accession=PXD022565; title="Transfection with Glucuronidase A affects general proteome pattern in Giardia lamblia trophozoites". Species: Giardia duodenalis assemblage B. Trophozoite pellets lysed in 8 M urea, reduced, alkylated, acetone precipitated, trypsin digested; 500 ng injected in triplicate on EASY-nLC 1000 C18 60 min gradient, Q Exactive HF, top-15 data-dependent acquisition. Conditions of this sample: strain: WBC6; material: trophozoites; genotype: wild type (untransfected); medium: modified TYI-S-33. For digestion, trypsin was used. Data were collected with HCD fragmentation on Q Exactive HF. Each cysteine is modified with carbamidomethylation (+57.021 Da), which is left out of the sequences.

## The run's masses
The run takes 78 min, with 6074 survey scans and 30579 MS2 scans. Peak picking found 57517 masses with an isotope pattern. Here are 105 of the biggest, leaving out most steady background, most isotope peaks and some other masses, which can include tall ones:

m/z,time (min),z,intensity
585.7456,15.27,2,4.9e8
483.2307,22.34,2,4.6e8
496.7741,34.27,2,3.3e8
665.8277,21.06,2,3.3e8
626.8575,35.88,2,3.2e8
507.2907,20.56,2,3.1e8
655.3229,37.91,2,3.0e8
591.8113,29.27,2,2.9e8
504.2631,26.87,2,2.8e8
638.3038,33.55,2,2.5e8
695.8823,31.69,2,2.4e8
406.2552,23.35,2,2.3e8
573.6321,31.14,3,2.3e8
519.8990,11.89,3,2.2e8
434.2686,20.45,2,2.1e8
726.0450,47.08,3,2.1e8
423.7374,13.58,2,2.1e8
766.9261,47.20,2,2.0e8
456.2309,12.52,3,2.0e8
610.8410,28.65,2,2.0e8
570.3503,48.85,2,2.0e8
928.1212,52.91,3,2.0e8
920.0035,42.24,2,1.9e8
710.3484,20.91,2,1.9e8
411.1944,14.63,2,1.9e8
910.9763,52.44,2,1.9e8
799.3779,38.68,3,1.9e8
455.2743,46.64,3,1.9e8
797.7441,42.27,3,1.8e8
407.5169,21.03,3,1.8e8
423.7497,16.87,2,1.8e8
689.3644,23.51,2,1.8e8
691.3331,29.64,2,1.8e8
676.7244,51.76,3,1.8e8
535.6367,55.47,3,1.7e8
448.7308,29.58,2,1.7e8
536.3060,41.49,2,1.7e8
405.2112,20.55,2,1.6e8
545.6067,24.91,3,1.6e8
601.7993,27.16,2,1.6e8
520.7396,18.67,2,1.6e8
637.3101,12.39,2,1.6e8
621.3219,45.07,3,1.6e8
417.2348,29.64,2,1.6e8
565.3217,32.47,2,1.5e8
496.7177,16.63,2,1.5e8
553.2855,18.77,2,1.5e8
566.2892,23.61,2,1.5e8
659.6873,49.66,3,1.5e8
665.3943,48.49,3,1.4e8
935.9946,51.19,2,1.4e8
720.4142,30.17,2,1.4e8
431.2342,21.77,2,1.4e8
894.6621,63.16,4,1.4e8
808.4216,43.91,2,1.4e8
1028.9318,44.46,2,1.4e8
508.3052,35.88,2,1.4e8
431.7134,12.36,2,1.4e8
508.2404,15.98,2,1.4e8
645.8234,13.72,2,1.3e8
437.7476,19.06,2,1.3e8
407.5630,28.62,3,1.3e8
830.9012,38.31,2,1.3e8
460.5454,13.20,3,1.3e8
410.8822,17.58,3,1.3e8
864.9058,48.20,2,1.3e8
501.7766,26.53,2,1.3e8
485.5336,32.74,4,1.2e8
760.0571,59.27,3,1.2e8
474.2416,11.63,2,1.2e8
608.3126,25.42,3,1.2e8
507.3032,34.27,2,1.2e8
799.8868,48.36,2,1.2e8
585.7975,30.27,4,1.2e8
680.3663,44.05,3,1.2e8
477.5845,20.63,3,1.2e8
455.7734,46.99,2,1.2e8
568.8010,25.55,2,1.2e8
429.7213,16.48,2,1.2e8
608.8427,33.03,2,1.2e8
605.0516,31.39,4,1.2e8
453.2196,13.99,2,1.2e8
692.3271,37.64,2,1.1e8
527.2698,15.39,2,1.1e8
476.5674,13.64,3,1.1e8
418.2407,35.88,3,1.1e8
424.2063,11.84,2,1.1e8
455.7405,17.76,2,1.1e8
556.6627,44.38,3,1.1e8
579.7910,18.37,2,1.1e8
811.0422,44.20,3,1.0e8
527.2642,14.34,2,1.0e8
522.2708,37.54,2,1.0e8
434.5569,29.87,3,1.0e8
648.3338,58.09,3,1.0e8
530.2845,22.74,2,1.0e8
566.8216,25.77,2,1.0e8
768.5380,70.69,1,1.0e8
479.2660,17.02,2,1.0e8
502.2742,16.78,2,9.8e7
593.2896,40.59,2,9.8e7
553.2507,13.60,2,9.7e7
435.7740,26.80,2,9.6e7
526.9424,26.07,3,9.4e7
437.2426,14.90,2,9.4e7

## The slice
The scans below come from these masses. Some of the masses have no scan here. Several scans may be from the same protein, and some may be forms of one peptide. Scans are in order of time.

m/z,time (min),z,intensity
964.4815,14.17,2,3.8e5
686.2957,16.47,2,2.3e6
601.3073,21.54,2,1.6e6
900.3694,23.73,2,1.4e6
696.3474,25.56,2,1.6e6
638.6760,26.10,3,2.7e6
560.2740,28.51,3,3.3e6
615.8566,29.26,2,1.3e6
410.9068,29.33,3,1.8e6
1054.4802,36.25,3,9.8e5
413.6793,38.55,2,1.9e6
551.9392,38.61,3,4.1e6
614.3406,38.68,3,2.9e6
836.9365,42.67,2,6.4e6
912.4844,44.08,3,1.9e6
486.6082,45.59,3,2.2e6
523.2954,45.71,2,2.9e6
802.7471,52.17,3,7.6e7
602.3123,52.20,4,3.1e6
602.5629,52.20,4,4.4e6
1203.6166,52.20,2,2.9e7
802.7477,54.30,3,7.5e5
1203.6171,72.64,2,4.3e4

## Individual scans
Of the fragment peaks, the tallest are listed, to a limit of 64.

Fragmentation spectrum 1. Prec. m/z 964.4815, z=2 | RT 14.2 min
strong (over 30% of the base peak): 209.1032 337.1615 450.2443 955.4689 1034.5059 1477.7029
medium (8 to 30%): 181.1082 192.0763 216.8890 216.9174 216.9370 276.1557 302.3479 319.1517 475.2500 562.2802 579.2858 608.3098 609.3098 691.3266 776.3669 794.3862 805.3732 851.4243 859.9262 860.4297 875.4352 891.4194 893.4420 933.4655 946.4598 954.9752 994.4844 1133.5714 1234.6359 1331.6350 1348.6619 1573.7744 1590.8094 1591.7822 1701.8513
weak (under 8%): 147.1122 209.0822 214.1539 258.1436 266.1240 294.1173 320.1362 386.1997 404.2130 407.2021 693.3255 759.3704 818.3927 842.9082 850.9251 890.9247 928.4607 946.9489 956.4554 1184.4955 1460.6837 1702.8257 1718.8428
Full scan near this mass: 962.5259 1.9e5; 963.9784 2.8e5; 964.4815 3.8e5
Peak assignments: no assignments
Best hit: unassigned

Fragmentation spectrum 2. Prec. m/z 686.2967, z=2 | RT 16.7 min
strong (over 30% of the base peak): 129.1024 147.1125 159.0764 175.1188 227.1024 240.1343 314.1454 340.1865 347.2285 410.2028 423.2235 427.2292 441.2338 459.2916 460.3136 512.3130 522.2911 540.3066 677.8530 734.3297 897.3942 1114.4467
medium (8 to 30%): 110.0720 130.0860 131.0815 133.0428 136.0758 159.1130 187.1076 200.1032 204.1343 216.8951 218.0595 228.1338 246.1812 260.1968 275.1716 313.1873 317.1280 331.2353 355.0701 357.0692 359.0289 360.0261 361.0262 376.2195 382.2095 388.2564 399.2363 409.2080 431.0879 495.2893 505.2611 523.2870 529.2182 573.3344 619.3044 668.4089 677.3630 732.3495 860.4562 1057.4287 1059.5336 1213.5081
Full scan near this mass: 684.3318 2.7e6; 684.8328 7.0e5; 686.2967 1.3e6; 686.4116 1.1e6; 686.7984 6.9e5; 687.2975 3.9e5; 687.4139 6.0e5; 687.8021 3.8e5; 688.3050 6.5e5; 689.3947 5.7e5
Peak assignments:
147.1125 y1 +K
204.1343 y2 +G
275.1716 y3 +A
376.2195 y4 +T
505.2611 y5 +E
619.3044 y6 +N
734.3297 y7 +D
897.3942 y8 +Y
1057.4287 y9 +C
529.2182 y9²⁺
1114.4467 y10 +G
1213.5081 y11 +V
159.0764 b2 +AS
129.1024 y1-H2O
130.0860 y1-NH3
187.1076 y2-NH3
240.1343 b3-H2O
131.0815 a2
317.1280 internal VGC
133.0428 imm. C(cam)
136.0758 imm. Y
Best hit: ASVGCYDNETAGK
Estimated probability: 99%

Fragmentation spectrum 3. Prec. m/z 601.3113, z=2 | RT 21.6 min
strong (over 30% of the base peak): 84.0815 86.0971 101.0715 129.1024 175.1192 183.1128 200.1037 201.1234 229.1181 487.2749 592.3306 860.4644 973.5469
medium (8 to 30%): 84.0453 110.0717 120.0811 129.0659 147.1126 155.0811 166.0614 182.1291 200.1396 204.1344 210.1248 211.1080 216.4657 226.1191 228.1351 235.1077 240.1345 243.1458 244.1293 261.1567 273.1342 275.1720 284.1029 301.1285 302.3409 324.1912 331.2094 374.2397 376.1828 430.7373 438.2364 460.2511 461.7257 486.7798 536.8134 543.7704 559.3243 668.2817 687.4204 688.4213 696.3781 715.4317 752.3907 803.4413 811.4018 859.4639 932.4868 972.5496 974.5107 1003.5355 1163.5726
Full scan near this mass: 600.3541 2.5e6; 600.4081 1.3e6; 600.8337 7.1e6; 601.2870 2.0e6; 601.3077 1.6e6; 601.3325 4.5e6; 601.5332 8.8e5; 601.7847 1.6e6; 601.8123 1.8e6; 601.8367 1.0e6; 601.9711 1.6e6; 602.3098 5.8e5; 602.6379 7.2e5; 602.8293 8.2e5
Peak assignments:
147.1126 y1 +K
261.1567 y2 +N
376.1828 y3 +D
228.1351 b2 +QV
129.1024 y1-H2O
243.1458 y2-H2O
244.1293 y2-NH3
210.1248 b2-H2O
211.1080 b2-NH3
324.1912 b3-NH3
438.2364 b4-H2O
101.0715 a1
200.1396 a2
84.0453 imm. E-H2O
84.0815 imm. K-NH3
86.0971 imm. L/I
Best hit: QVLDQEIDNK
Estimated probability: 90%
Apparently also in the isolation window: AGAAGCEVIVAGK (2+), giving b2 129.0659, b3 200.1037, y2 204.1344, y3 275.1720, y4 374.2397, y7 715.4317, y9 932.4868

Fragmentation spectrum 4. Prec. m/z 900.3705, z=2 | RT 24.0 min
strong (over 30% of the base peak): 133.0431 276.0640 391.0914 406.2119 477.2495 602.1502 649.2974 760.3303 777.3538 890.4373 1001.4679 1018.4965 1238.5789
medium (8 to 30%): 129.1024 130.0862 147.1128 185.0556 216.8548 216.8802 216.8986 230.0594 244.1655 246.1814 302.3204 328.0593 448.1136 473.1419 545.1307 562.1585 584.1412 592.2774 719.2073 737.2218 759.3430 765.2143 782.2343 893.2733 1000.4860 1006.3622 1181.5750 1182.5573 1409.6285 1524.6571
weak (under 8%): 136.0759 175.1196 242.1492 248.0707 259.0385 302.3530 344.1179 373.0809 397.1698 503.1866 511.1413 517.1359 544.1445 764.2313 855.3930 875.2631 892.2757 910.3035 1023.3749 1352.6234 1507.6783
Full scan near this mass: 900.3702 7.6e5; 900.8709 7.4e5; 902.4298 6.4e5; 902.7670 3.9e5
Peak assignments:
147.1128 y1 +K
246.1814 y2 +V
406.2119 y3 +C
477.2495 y4 +A
592.2774 y5 +D
649.2974 y6 +G
777.3538 y7 +Q
890.4373 y8 +L
1018.4965 y9 +Q
1181.5750 y10 +Y
1238.5789 y11 +G
1352.6234 y12 +N
1409.6285 y13 +G
1524.6571 y14 +D
276.0640 b2 +CD
391.0914 b3 +D
448.1136 b4 +G
562.1585 b5 +N
782.2343 b7 +GY
910.3035 b8 +Q
1023.3749 b9 +L
129.1024 y1-H2O
130.0862 y1-NH3
759.3430 y7-H2O
760.3303 y7-NH3
1000.4860 y9-H2O
1001.4679 y9-NH3
373.0809 b3-H2O
544.1445 b5-H2O
545.1307 b5-NH3
602.1502 b6-NH3
764.2313 b7-H2O
765.2143 b7-NH3
892.2757 b8-H2O
893.2733 b8-NH3
1006.3622 b9-NH3
133.0431 a1
248.0707 a2
242.1492 internal QL
344.1179 internal DGNG
136.0759 imm. Y
Best hit: CDDGNGYQLQGDACVK
Estimated probability: 99%

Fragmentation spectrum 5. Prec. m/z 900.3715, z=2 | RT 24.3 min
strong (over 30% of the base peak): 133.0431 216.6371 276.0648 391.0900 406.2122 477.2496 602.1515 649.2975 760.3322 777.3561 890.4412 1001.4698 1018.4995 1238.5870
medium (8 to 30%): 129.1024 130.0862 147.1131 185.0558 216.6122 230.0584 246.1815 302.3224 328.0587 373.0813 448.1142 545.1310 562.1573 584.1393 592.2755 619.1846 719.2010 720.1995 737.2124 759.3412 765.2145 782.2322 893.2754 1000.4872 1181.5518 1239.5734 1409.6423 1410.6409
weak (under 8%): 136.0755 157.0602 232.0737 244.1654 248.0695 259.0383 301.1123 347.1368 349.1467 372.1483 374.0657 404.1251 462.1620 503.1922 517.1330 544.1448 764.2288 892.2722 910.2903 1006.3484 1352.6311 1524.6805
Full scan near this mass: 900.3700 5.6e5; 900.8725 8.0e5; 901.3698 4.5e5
Same precursor as scan 4 and at about the same time. Shared peaks include scan 4's y6, y7, y8, y9, y11, y12, y13 and y14.
Peak assignments:
147.1131 y1 +K
246.1815 y2 +V
406.2122 y3 +C
477.2496 y4 +A
592.2755 y5 +D
649.2975 y6 +G
777.3561 y7 +Q
890.4412 y8 +L
1018.4995 y9 +Q
1238.5870 y11 +GY
1352.6311 y12 +N
1409.6423 y13 +G
1524.6805 y14 +D
276.0648 b2 +CD
391.0900 b3 +D
448.1142 b4 +G
562.1573 b5 +N
619.1846 b6 +G
129.1024 y1-H2O
130.0862 y1-NH3
759.3412 y7-H2O
760.3322 y7-NH3
1000.4872 y9-H2O
1001.4698 y9-NH3
373.0813 b3-H2O
544.1448 b5-H2O
545.1310 b5-NH3
602.1515 b6-NH3
764.2288 b7-H2O
765.2145 b7-NH3
893.2754 b8-NH3
1006.3484 b9-NH3
133.0431 a1
248.0695 a2
232.0737 internal AC
301.1123 internal QGD
404.1251 internal GDAC
136.0755 imm. Y
1410.6409 y13+i
Best hit: CDDGNGYQLQGDACVK
Estimated probability: 99%

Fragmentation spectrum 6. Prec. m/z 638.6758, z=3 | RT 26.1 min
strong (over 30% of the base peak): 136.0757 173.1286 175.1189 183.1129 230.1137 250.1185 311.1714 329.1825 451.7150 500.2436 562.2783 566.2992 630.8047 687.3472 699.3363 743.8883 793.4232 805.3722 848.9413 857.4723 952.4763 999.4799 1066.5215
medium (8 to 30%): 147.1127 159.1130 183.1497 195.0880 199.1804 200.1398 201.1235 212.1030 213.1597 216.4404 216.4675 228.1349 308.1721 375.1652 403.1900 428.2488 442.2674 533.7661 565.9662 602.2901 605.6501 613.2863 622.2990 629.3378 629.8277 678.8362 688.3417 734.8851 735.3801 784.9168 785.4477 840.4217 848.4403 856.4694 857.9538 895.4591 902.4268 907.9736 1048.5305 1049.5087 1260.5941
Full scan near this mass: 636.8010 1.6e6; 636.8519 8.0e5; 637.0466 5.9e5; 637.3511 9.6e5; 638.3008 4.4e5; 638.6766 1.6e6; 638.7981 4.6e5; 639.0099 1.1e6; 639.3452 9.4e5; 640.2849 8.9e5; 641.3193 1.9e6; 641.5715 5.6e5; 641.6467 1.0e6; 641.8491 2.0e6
Peak assignments:
175.1189 y1 +R
562.2783 y4 +CIN
699.3363 y5 +H
895.4591 y7 +PV
952.4763 y8 +G
1066.5215 y9 +N
533.7661 y9²⁺
602.2901 y10²⁺ +H
1260.5941 y11 +G
630.8047 y11²⁺
687.3472 y12²⁺ +I
743.8883 y13²⁺ +L
793.4232 y14²⁺ +V
907.9736 y16²⁺ +TQ
605.6501 y16³⁺
201.1235 b2 +VT
329.1825 b3 +Q
428.2488 b4 +V
678.8362 y12-NH3²⁺
735.3801 y13-NH3²⁺
784.9168 y14-NH3²⁺
848.9413 y15-NH3²⁺
183.1129 b2-H2O
311.1714 b3-H2O
173.1286 a2
195.0880 internal GH
200.1398 internal QV-CO
212.1030 internal TQ-H2O
213.1597 internal VL
228.1349 internal QV
230.1137 internal TQ
308.1721 internal IGH
442.2674 internal TQVL
Best hit: VTQVLIGHNGPVHCINR
Estimated probability: 99%

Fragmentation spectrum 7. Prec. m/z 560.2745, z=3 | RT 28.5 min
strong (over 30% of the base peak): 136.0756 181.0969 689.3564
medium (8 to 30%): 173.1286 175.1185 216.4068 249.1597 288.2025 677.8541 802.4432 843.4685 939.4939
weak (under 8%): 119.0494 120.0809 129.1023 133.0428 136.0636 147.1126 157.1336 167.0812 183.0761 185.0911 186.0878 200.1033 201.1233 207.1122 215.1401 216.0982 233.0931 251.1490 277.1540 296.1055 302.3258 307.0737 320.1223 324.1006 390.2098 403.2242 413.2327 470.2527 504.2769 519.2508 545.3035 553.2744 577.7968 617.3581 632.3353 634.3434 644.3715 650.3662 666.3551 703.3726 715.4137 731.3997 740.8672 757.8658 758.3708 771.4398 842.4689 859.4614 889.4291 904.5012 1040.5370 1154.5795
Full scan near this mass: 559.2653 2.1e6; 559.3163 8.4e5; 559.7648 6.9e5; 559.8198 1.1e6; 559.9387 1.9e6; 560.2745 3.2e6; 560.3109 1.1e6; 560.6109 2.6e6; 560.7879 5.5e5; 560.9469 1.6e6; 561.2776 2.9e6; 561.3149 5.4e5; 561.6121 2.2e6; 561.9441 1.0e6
Peak assignments:
175.1185 y1 +R
390.2098 y3 +QS
519.2508 y4 +E
632.3353 y5 +L
689.3564 y6 +G
802.4432 y7 +L
939.4939 y8 +H
470.2527 y8²⁺
1040.5370 y9 +T
1154.5795 y10 +N
577.7968 y10²⁺
634.3434 y11²⁺ +I
677.8541 y12²⁺ +S
757.8658 y13²⁺ +C
324.1006 b2 +YC
296.1055 a2
173.1286 internal SI-CO
201.1233 internal SI
216.0982 internal NT
251.1490 internal HL
133.0428 imm. C(cam)
136.0756 imm. Y
758.3708 y13²⁺+i
Best hit: YCSINTHLGLEQSR at M+1
Estimated probability: 99%
From: Casein kinase I (QR46_3910, A0A132NQ19)

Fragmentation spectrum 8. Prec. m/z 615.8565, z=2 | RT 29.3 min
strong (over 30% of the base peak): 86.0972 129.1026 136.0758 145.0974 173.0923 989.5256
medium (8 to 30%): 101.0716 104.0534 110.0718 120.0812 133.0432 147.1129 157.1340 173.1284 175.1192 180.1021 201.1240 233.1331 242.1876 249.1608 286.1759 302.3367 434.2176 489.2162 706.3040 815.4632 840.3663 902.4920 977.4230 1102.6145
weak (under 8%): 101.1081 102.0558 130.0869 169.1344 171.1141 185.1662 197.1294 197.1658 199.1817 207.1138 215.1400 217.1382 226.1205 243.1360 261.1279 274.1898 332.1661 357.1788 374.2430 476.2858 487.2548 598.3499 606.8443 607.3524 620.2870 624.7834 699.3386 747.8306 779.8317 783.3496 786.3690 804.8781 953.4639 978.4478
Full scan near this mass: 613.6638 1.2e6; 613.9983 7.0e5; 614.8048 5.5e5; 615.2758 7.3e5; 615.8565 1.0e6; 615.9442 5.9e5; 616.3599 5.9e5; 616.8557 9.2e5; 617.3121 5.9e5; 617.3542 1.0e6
Peak assignments:
175.1192 y1 +R
476.2858 y4 +SLT
815.4632 y7 +PIE
902.4920 y8 +S
989.5256 y9 +S
1102.6145 y10 +L
242.1876 b2 +KL
101.1081 a1
606.8443 precursor-H2O²⁺
607.3524 precursor-NH3²⁺
86.0972 imm. L/I
102.0558 imm. E
Best hit: KLSSPIESLTR
Estimated probability: 99%
From: Casein kinase I (QR46_3910, A0A132NQ19)

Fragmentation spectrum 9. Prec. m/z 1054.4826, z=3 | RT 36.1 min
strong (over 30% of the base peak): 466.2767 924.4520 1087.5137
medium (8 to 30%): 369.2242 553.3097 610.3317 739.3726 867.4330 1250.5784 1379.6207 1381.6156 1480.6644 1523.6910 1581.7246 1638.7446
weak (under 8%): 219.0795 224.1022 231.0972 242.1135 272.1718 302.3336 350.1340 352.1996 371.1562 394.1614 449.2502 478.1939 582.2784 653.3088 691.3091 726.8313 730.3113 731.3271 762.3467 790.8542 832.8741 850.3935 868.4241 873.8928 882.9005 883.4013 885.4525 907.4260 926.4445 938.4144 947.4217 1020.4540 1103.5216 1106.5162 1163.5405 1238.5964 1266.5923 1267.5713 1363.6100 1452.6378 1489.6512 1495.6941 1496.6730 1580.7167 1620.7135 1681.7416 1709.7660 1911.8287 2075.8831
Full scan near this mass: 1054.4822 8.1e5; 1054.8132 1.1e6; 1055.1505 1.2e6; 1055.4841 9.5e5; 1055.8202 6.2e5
Peak assignments:
272.1718 y2 +PR
369.2242 y3 +P
466.2767 y4 +P
553.3097 y5 +S
610.3317 y6 +G
739.3726 y7 +E
867.4330 y8 +Q
924.4520 y9 +G
1087.5137 y10 +Y
1250.5784 y11 +Y
1379.6207 y12 +E
1480.6644 y13 +T
1581.7246 y14 +T
1638.7446 y15 +G
1709.7660 y16 +A
219.0795 b2 +SM
1103.5216 b11
1266.5923 b12 +Y
1381.6156 b13 +D
691.3091 b13²⁺
1452.6378 b14 +A
726.8313 b14²⁺
1523.6910 b15 +A
762.3467 b15²⁺
1580.7167 b16 +G
790.8542 b16²⁺
1681.7416 b17 +T
1911.8287 b19 +TE
352.1996 y3-NH3
449.2502 y4-NH3
850.3935 y8-NH3
907.4260 y9-NH3
1620.7135 y15-H2O
1363.6100 b13-H2O
832.8741 b17-NH3²⁺
882.9005 b18-H2O²⁺
883.4013 b18-NH3²⁺
947.4217 b19-H2O²⁺
1238.5964 a12
1495.6941 a15
224.1022 internal GSP-H2O
231.0972 internal TE
242.1135 internal GSP
350.1340 internal YDA
371.1562 internal EGSP
394.1614 internal TEY
478.1939 internal YGQE
Best hit: SMGPGGSRPYLYDAAGTTEYYGQEGSPPPR
Estimated probability: 99%

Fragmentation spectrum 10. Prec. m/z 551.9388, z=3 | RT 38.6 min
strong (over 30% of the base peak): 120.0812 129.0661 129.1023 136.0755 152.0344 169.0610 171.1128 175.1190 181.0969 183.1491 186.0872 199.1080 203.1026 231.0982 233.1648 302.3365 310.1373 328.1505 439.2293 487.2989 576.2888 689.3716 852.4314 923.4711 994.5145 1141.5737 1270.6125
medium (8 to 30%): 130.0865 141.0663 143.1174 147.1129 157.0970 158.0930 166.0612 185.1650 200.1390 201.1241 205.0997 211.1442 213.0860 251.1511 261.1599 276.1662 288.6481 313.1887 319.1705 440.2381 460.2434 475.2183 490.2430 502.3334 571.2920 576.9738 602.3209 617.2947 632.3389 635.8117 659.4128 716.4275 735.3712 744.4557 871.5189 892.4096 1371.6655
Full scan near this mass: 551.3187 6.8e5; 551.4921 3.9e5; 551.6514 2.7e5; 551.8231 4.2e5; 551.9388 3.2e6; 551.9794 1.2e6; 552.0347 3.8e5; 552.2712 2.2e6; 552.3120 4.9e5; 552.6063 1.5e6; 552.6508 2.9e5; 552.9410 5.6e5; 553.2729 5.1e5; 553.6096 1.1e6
Peak assignments:
175.1190 y1 +R
276.1662 y2 +T
439.2293 y3 +Y
576.2888 y4 +H
288.6481 y4²⁺
689.3716 y5 +L
852.4314 y6 +Y
923.4711 y7 +A
994.5145 y8 +A
1141.5737 y9 +F
571.2920 y9²⁺
1270.6125 y10 +E
635.8117 y10²⁺
1371.6655 y11 +T
490.2430 y12³⁺ +P
186.0872 b2 +GQ
169.0610 b2-NH3
158.0930 a2
171.1128 internal PT-CO
181.0969 internal PT-H2O
199.1080 internal PT
203.1026 internal TE-CO
213.0860 internal TE-H2O
231.0982 internal TE
251.1511 internal LH
310.1373 internal PTE-H2O
328.1505 internal PTE
475.2183 internal PTEF
617.2947 internal PTEFAA
120.0812 imm. F
136.0755 imm. Y
Best hit: GQPTEFAAYLHYTR
Estimated probability: 99%
From: Casein kinase I (QR46_3910, A0A132NQ19)

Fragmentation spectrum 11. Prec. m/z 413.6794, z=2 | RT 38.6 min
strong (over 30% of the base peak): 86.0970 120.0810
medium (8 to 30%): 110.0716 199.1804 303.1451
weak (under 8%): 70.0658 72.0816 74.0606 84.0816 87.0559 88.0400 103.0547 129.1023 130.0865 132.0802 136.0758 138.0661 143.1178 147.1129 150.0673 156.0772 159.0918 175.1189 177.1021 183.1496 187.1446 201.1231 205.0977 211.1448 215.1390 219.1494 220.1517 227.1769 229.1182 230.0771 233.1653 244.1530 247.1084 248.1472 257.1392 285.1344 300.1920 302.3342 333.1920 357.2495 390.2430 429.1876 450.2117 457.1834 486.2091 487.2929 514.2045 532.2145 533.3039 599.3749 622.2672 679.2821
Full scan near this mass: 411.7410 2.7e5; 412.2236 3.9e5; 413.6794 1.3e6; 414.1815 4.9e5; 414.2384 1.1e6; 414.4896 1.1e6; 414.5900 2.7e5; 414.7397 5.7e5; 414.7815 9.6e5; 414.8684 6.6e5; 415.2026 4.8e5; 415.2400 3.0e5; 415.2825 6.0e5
Peak assignments:
303.1451 y2 +HF
450.2117 y3 +F
622.2672 y5 +GD
679.2821 y6 +G
205.0977 b2 +FG
285.1344 y2-H2O
177.1021 a2
230.0771 internal GGD
457.1834 internal GDFH
88.0400 imm. D
110.0716 imm. H
120.0810 imm. F
Best hit: FGGDFHF
Estimated probability: 95%
From: Casein kinase I (QR46_3910, A0A132NQ19)

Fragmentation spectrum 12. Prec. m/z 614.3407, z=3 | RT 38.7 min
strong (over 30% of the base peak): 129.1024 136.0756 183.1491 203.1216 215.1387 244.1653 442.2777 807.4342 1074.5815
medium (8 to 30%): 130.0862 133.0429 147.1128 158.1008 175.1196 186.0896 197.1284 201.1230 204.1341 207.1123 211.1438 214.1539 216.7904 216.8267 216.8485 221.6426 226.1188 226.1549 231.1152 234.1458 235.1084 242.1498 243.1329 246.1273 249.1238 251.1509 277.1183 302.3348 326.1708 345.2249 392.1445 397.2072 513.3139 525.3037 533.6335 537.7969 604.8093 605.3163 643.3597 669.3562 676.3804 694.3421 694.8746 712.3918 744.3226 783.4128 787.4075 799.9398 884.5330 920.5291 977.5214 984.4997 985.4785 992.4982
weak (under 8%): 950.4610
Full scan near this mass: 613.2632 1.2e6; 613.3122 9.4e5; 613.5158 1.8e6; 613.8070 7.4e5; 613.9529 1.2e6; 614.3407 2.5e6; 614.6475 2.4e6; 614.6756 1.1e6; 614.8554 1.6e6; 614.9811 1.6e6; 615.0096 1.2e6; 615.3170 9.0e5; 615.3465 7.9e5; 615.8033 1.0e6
Peak assignments:
147.1128 y1 +K
234.1458 y2 +S
977.5214 y8
1074.5815 y9 +P
537.7969 y9²⁺
694.8746 y12²⁺ +DAK
799.9398 y14²⁺ +PI
533.6335 y14³⁺
243.1329 b2 +LE
129.1024 y1-H2O
130.0862 y1-NH3
215.1387 a2
326.1708 internal PID
397.2072 internal PIDA
525.3037 internal PIDAK
136.0756 imm. Y
Best hit: LEPIDAKPPQLLYESK
Estimated probability: 90%
From: Casein kinase I (QR46_3910, A0A132NQ19)

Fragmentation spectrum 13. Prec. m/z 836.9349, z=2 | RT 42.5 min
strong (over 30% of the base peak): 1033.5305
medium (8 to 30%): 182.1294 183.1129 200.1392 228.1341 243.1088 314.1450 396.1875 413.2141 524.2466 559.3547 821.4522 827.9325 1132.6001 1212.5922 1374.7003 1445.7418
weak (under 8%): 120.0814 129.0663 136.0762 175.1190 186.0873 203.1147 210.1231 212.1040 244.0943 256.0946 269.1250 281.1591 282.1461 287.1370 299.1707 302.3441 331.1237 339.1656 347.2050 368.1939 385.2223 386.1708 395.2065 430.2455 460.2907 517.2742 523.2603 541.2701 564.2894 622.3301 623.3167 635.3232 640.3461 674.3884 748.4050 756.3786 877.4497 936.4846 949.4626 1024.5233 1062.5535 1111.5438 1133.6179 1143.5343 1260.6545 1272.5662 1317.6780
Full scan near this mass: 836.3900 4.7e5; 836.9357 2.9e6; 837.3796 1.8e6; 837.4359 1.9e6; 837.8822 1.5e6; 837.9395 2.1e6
Peak assignments:
175.1190 y1 +R
347.2050 y3 +AT
460.2907 y4 +L
559.3547 y5 +V
674.3884 y6 +D
821.4522 y7 +F
936.4846 y8 +D
1033.5305 y9 +P
517.2742 y9²⁺
1132.6001 y10 +V
1260.6545 y11 +Q
1317.6780 y12 +G
1374.7003 y13 +G
1445.7418 y14 +A
228.1341 b2 +QV
299.1707 b3 +A
413.2141 b5 +GG
541.2701 b6 +Q
640.3461 b7 +V
210.1231 b2-H2O
281.1591 b3-H2O
282.1461 b3-NH3
339.1656 b4-NH3
395.2065 b5-H2O
396.1875 b5-NH3
523.2603 b6-H2O
524.2466 b6-NH3
622.3301 b7-H2O
623.3167 b7-NH3
200.1392 a2
385.2223 a5
827.9325 precursor-H2O²⁺
129.0663 internal AG
186.0873 internal GQ
243.1088 internal GGQ
314.1450 internal AGGQ
120.0814 imm. F
Best hit: QVAGGQVPDFDVLATR
Estimated probability: 99%
Apparently also in the isolation window: DSAGMTSFELACSLGK (2+), giving b4 331.1237, y7 748.4050, y8 877.4497, y10 1111.5438, y11 1212.5922

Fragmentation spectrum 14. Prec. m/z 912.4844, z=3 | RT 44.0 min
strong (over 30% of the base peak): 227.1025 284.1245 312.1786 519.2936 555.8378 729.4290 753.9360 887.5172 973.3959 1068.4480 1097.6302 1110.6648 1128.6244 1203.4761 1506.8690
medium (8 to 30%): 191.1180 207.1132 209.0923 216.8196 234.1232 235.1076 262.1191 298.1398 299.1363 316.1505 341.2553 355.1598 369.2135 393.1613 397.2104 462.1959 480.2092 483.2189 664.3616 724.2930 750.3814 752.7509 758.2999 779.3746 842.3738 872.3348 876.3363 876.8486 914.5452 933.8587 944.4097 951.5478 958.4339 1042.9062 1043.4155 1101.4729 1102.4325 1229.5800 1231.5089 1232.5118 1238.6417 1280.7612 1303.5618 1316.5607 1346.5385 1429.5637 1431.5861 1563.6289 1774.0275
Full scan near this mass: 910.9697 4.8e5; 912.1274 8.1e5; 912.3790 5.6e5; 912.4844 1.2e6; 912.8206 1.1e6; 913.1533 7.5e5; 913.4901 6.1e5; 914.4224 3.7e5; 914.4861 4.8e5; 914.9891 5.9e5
Peak assignments:
519.2936 y4
729.4290 y6 +PI
914.5452 y8 +GK
1110.6648 y10 +PV
555.8378 y10²⁺
1506.8690 y14
753.9360 y14²⁺
1774.0275 y17 +PGL
887.5172 y17²⁺
951.5478 y19²⁺ +GA
1128.6244 y22²⁺ +PEQ
235.1076 b2 +YA
480.2092 b5 +SGT
1229.5800 b13
462.1959 b5-H2O
944.4097 b10-H2O
207.1132 a2
209.0923 internal PE-H2O
227.1025 internal PE
284.1245 internal PEG
355.1598 internal PEQ
397.2104 internal GLPE
483.2189 internal PEQGA
Best hit: YASGTPEQGAPGLPEGLPVGKPIPQFK
Estimated probability: 90%

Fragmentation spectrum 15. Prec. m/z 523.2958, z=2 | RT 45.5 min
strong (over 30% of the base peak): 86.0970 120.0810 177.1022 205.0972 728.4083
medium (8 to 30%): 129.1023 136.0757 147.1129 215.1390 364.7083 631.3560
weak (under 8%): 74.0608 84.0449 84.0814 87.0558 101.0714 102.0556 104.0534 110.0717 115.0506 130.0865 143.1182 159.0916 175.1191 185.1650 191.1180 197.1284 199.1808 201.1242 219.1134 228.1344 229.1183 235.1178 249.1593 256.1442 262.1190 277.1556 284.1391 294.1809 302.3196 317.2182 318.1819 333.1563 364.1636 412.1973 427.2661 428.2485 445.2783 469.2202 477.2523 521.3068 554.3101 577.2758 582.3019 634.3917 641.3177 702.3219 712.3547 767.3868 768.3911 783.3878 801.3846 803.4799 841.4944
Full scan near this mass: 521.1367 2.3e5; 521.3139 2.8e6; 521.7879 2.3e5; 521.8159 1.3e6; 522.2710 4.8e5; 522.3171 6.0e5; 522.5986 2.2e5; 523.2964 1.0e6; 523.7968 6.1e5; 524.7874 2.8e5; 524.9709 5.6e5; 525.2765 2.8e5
Peak assignments:
147.1129 y1 +K
317.2182 y3 +GL
445.2783 y4 +Q
631.3560 y5 +W
728.4083 y6 +P
364.7083 y6²⁺
841.4944 y7 +L
205.0972 b2 +GF
318.1819 b3 +L
129.1023 y1-H2O
130.0865 y1-NH3
427.2661 y4-H2O
428.2485 y4-NH3
177.1022 a2
256.1442 internal PW-CO
284.1391 internal PW
412.1973 internal PWQ
469.2202 internal PWQG
582.3019 internal PWQGL
84.0449 imm. Q-NH3
84.0814 imm. K-NH3
86.0970 imm. L/I
101.0714 imm. Q
120.0810 imm. F
159.0916 imm. W
Best hit: GFLPWQGLK
Estimated probability: 99%
From: Casein kinase I (QR46_3910, A0A132NQ19)

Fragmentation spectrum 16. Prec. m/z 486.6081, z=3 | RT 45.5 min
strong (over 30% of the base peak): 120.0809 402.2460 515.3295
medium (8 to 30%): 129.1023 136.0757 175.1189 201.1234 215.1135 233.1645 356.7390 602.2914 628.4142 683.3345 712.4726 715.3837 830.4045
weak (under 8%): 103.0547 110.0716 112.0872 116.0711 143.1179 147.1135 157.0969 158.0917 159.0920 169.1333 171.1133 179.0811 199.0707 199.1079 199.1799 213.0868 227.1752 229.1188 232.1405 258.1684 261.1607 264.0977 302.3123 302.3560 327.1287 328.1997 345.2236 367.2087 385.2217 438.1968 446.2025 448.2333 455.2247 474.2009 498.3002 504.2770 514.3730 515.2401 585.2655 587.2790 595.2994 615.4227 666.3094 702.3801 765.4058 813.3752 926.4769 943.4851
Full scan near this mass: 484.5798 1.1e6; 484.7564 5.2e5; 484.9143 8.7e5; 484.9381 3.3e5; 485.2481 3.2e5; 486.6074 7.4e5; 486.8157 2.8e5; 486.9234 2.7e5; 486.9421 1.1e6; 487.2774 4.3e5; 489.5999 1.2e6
Peak assignments:
175.1189 y1 +R
232.1405 y2 +G
345.2236 y3 +L
402.2460 y4 +G
515.3295 y5 +I
258.1684 y5²⁺
628.4142 y6 +L
229.1188 b2 +DI
683.3345 b6
830.4045 b7 +F
943.4851 b8 +L
158.0917 y1-NH3
215.1135 y2-NH3
328.1997 y3-NH3
385.2217 y4-NH3
498.3002 y5-NH3
666.3094 b6-NH3
813.3752 b7-NH3
201.1234 a2
143.1179 internal IG-CO
171.1133 internal IG
199.1799 internal LI-CO
213.0868 internal PD
227.1752 internal LI
233.1645 internal FL-CO
261.1607 internal FL
327.1287 internal PDN
455.2247 internal KPDN
474.2009 internal PDNF
587.2790 internal PDNFL
112.0872 imm. R-NH3
120.0809 imm. F
Best hit: DIKPDNFLIGLGR
Estimated probability: 99%
From: Casein kinase I (QR46_3910, A0A132NQ19)

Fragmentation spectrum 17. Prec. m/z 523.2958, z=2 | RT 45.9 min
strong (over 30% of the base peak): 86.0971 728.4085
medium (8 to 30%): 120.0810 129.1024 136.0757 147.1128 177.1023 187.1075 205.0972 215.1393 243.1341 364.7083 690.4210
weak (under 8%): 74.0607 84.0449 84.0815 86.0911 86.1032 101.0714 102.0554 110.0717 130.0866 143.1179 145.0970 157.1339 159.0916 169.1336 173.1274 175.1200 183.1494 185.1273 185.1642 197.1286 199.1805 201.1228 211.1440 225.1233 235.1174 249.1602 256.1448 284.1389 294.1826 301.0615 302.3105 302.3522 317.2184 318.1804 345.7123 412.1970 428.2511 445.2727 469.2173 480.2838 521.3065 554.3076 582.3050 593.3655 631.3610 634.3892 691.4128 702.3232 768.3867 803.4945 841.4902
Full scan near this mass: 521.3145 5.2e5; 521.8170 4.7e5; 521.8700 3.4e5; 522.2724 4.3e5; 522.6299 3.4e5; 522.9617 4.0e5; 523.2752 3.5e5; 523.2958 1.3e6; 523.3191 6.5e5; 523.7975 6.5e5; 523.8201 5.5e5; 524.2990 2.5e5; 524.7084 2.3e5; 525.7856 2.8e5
The same precursor as scan 15 and at about the same time. Shared peaks include that scan's b3, y1, y3, y4, y5, y6, y6²⁺ and y7.
Peak assignments:
147.1128 y1 +K
317.2184 y3 +GL
445.2727 y4 +Q
631.3610 y5 +W
728.4085 y6 +P
364.7083 y6²⁺
841.4902 y7 +L
205.0972 b2 +GF
318.1804 b3 +L
129.1024 y1-H2O
130.0866 y1-NH3
428.2511 y4-NH3
768.3867 b7-H2O
177.1023 a2
183.1494 internal LP-CO
211.1440 internal LP
256.1448 internal PW-CO
284.1389 internal PW
412.1970 internal PWQ
469.2173 internal PWQG
582.3050 internal PWQGL
84.0449 imm. Q-NH3
84.0815 imm. K-NH3
86.0971 imm. L/I
101.0714 imm. Q
120.0810 imm. F
159.0916 imm. W
Best hit: GFLPWQGLK
Estimated probability: 99%
From: Casein kinase I (QR46_3910, A0A132NQ19)

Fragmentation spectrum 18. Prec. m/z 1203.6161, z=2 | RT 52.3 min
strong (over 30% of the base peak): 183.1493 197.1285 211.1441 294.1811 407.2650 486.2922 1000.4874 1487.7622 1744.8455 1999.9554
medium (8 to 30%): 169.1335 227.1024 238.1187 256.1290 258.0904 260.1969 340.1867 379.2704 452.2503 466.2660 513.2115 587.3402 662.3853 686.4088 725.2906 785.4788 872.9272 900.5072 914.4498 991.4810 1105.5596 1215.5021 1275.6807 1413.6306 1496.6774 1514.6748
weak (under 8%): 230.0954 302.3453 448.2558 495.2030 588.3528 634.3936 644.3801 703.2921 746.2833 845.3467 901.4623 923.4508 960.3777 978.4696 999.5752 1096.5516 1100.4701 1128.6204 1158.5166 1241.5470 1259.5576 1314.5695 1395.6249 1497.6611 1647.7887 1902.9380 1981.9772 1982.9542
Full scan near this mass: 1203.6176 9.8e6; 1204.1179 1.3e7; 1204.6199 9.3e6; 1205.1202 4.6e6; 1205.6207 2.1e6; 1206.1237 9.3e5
Peak assignments:
260.1969 y2 +LK
486.2922 y4 +PE
587.3402 y5 +T
686.4088 y6 +V
785.4788 y7 +V
900.5072 y8 +D
999.5752 y9 +V
1128.6204 y10 +E
1275.6807 y11 +F
1487.7622 y13 +PD
1647.7887 y14 +C
1744.8455 y15 +P
872.9272 y15²⁺
923.4508 y16²⁺ +T
1999.9554 y18 +PG
1000.4874 y18²⁺
1105.5596 y20²⁺ +PI
197.1285 b2 +PV
294.1811 b3 +P
407.2650 b4 +I
662.3853 b7 +PGT
914.4498 y16-H2O²⁺
1982.9542 y18-NH3
991.4810 y18-H2O²⁺
1096.5516 y20-H2O²⁺
644.3801 b7-H2O
901.4623 b9-H2O
169.1335 a2
379.2704 a4
634.3936 a7
183.1493 internal PI-CO
211.1441 internal PI
227.1024 internal PE
230.0954 internal PC-CO
238.1187 internal PGT-H2O
256.1290 internal PGT
258.0904 internal PC
340.1867 internal PEL
466.2660 internal PIPGT
513.2115 internal PGTPC
703.2921 internal PDFEVD
746.2833 internal PCPDFE
Best hit: PVPIPGTPCPDFEVDVVTPELK
Estimated probability: 99%

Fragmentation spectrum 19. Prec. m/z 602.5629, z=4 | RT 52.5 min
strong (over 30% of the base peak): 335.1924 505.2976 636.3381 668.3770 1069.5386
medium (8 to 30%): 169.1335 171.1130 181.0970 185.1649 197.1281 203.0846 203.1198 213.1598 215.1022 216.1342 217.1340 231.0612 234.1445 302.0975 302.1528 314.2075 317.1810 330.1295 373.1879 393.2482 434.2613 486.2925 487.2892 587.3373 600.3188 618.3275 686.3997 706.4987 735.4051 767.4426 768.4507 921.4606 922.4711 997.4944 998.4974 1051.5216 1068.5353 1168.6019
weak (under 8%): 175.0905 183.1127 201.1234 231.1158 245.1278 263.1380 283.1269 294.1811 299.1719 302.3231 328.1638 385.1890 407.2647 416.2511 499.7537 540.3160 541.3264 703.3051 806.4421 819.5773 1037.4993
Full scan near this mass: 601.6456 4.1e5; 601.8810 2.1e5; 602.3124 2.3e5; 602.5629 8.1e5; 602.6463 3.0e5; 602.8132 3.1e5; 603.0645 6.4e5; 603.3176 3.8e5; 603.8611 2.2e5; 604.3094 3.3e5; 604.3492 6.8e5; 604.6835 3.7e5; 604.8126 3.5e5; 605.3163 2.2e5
Peak assignments:
486.2925 y4
587.3373 y5 +T
686.3997 y6 +V
197.1281 b2 +PV
294.1811 b3 +P
407.2647 b4 +I
335.1924 y6-NH3²⁺
768.4507 y7-NH3
998.4974 b10-H2O
169.1335 a2
Best hit: PVPIPGTPCPDFEVDVVTPELK at M+1
Estimated probability: 90%

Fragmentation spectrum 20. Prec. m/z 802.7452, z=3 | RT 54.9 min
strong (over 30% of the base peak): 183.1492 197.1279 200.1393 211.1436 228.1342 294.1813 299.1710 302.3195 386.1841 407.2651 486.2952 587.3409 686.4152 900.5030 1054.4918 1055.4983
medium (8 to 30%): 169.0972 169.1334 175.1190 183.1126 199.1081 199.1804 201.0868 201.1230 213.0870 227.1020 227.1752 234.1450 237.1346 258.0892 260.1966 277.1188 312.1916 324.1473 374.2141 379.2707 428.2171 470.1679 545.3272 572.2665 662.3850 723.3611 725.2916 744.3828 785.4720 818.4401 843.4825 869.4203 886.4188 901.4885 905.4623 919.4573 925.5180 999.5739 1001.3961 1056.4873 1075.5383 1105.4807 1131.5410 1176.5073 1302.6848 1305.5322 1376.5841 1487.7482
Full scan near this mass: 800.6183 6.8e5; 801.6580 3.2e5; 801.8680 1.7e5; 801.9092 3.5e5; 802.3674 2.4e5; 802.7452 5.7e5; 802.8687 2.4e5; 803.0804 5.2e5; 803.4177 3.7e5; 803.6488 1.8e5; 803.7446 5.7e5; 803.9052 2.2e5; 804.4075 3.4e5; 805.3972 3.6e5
The same neutral mass as scan 18, at another charge, but 3 min later. Shared peaks include that scan's y2, y4, y5, y6, y7, y8, y9 and y13.
Peak assignments:
260.1966 y2 +LK
486.2952 y4 +PE
587.3409 y5 +T
686.4152 y6 +V
785.4720 y7 +V
900.5030 y8 +D
999.5739 y9 +V
1487.7482 y13
744.3828 y13²⁺
197.1279 b2 +PV
294.1813 b3 +P
407.2651 b4 +I
662.3850 b7 +PGT
919.4573 b9 +PC
1131.5410 b11 +PD
169.1334 a2
379.2707 a4
470.1679 internal PCPD
Best hit: PVPIPGTPCPDFEVDVVTPELK
Estimated probability: 99%

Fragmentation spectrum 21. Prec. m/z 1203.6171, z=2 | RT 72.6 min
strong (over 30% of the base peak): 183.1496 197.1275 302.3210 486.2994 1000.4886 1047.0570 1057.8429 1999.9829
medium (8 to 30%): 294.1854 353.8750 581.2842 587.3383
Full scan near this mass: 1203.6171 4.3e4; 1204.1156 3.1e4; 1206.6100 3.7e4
Same precursor as scan 18, but 20 min later. The peaks in common include that scan's b2, b3, y4, y5, y18 and y18²⁺.
Peak assignments:
486.2994 y4
587.3383 y5 +T
1999.9829 y18
1000.4886 y18²⁺
197.1275 b2 +PV
294.1854 b3 +P
Best hit: PVPIPGTPCPDFEVDVVTPELK
Estimated probability: 60%

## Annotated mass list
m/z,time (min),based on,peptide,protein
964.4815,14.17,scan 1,unknown,-
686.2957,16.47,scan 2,ASVGCYDNETAGK,-
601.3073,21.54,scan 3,QVLDQEIDNK,-
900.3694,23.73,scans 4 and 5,CDDGNGYQLQGDACVK,-
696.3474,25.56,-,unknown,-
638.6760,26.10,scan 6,VTQVLIGHNGPVHCINR,-
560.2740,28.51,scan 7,YCSINTHLGLEQSR at M+1,Casein kinase I (A0A132NQ19)
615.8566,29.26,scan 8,KLSSPIESLTR,Casein kinase I (A0A132NQ19)
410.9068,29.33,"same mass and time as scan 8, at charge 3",KLSSPIESLTR,Casein kinase I (A0A132NQ19)
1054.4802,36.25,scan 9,SMGPGGSRPYLYDAAGTTEYYGQEGSPPPR,-
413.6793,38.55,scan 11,FGGDFHF,Casein kinase I (A0A132NQ19)
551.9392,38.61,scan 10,GQPTEFAAYLHYTR,Casein kinase I (A0A132NQ19)
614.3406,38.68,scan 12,LEPIDAKPPQLLYESK,Casein kinase I (A0A132NQ19)
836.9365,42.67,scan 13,QVAGGQVPDFDVLATR,-
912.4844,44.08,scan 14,YASGTPEQGAPGLPEGLPVGKPIPQFK,-
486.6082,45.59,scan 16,DIKPDNFLIGLGR,Casein kinase I (A0A132NQ19)
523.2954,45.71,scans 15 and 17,GFLPWQGLK,Casein kinase I (A0A132NQ19)
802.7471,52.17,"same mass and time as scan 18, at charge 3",PVPIPGTPCPDFEVDVVTPELK,-
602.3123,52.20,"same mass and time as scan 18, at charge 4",PVPIPGTPCPDFEVDVVTPELK,-
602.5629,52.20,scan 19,PVPIPGTPCPDFEVDVVTPELK at M+1,-
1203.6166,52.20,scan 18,PVPIPGTPCPDFEVDVVTPELK,-
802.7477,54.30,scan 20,PVPIPGTPCPDFEVDVVTPELK,-
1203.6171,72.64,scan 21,PVPIPGTPCPDFEVDVVTPELK (uncertain),-

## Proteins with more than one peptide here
- Scans 7, 8, 10, 11, 12, 15, 16 and 17: 7 peptides of Casein kinase I (QR46_3910, A0A132NQ19). These scans cover residues 40-55, 129-141, 178-191, 208-216, 231-255 and 395-401 of its 401 residues.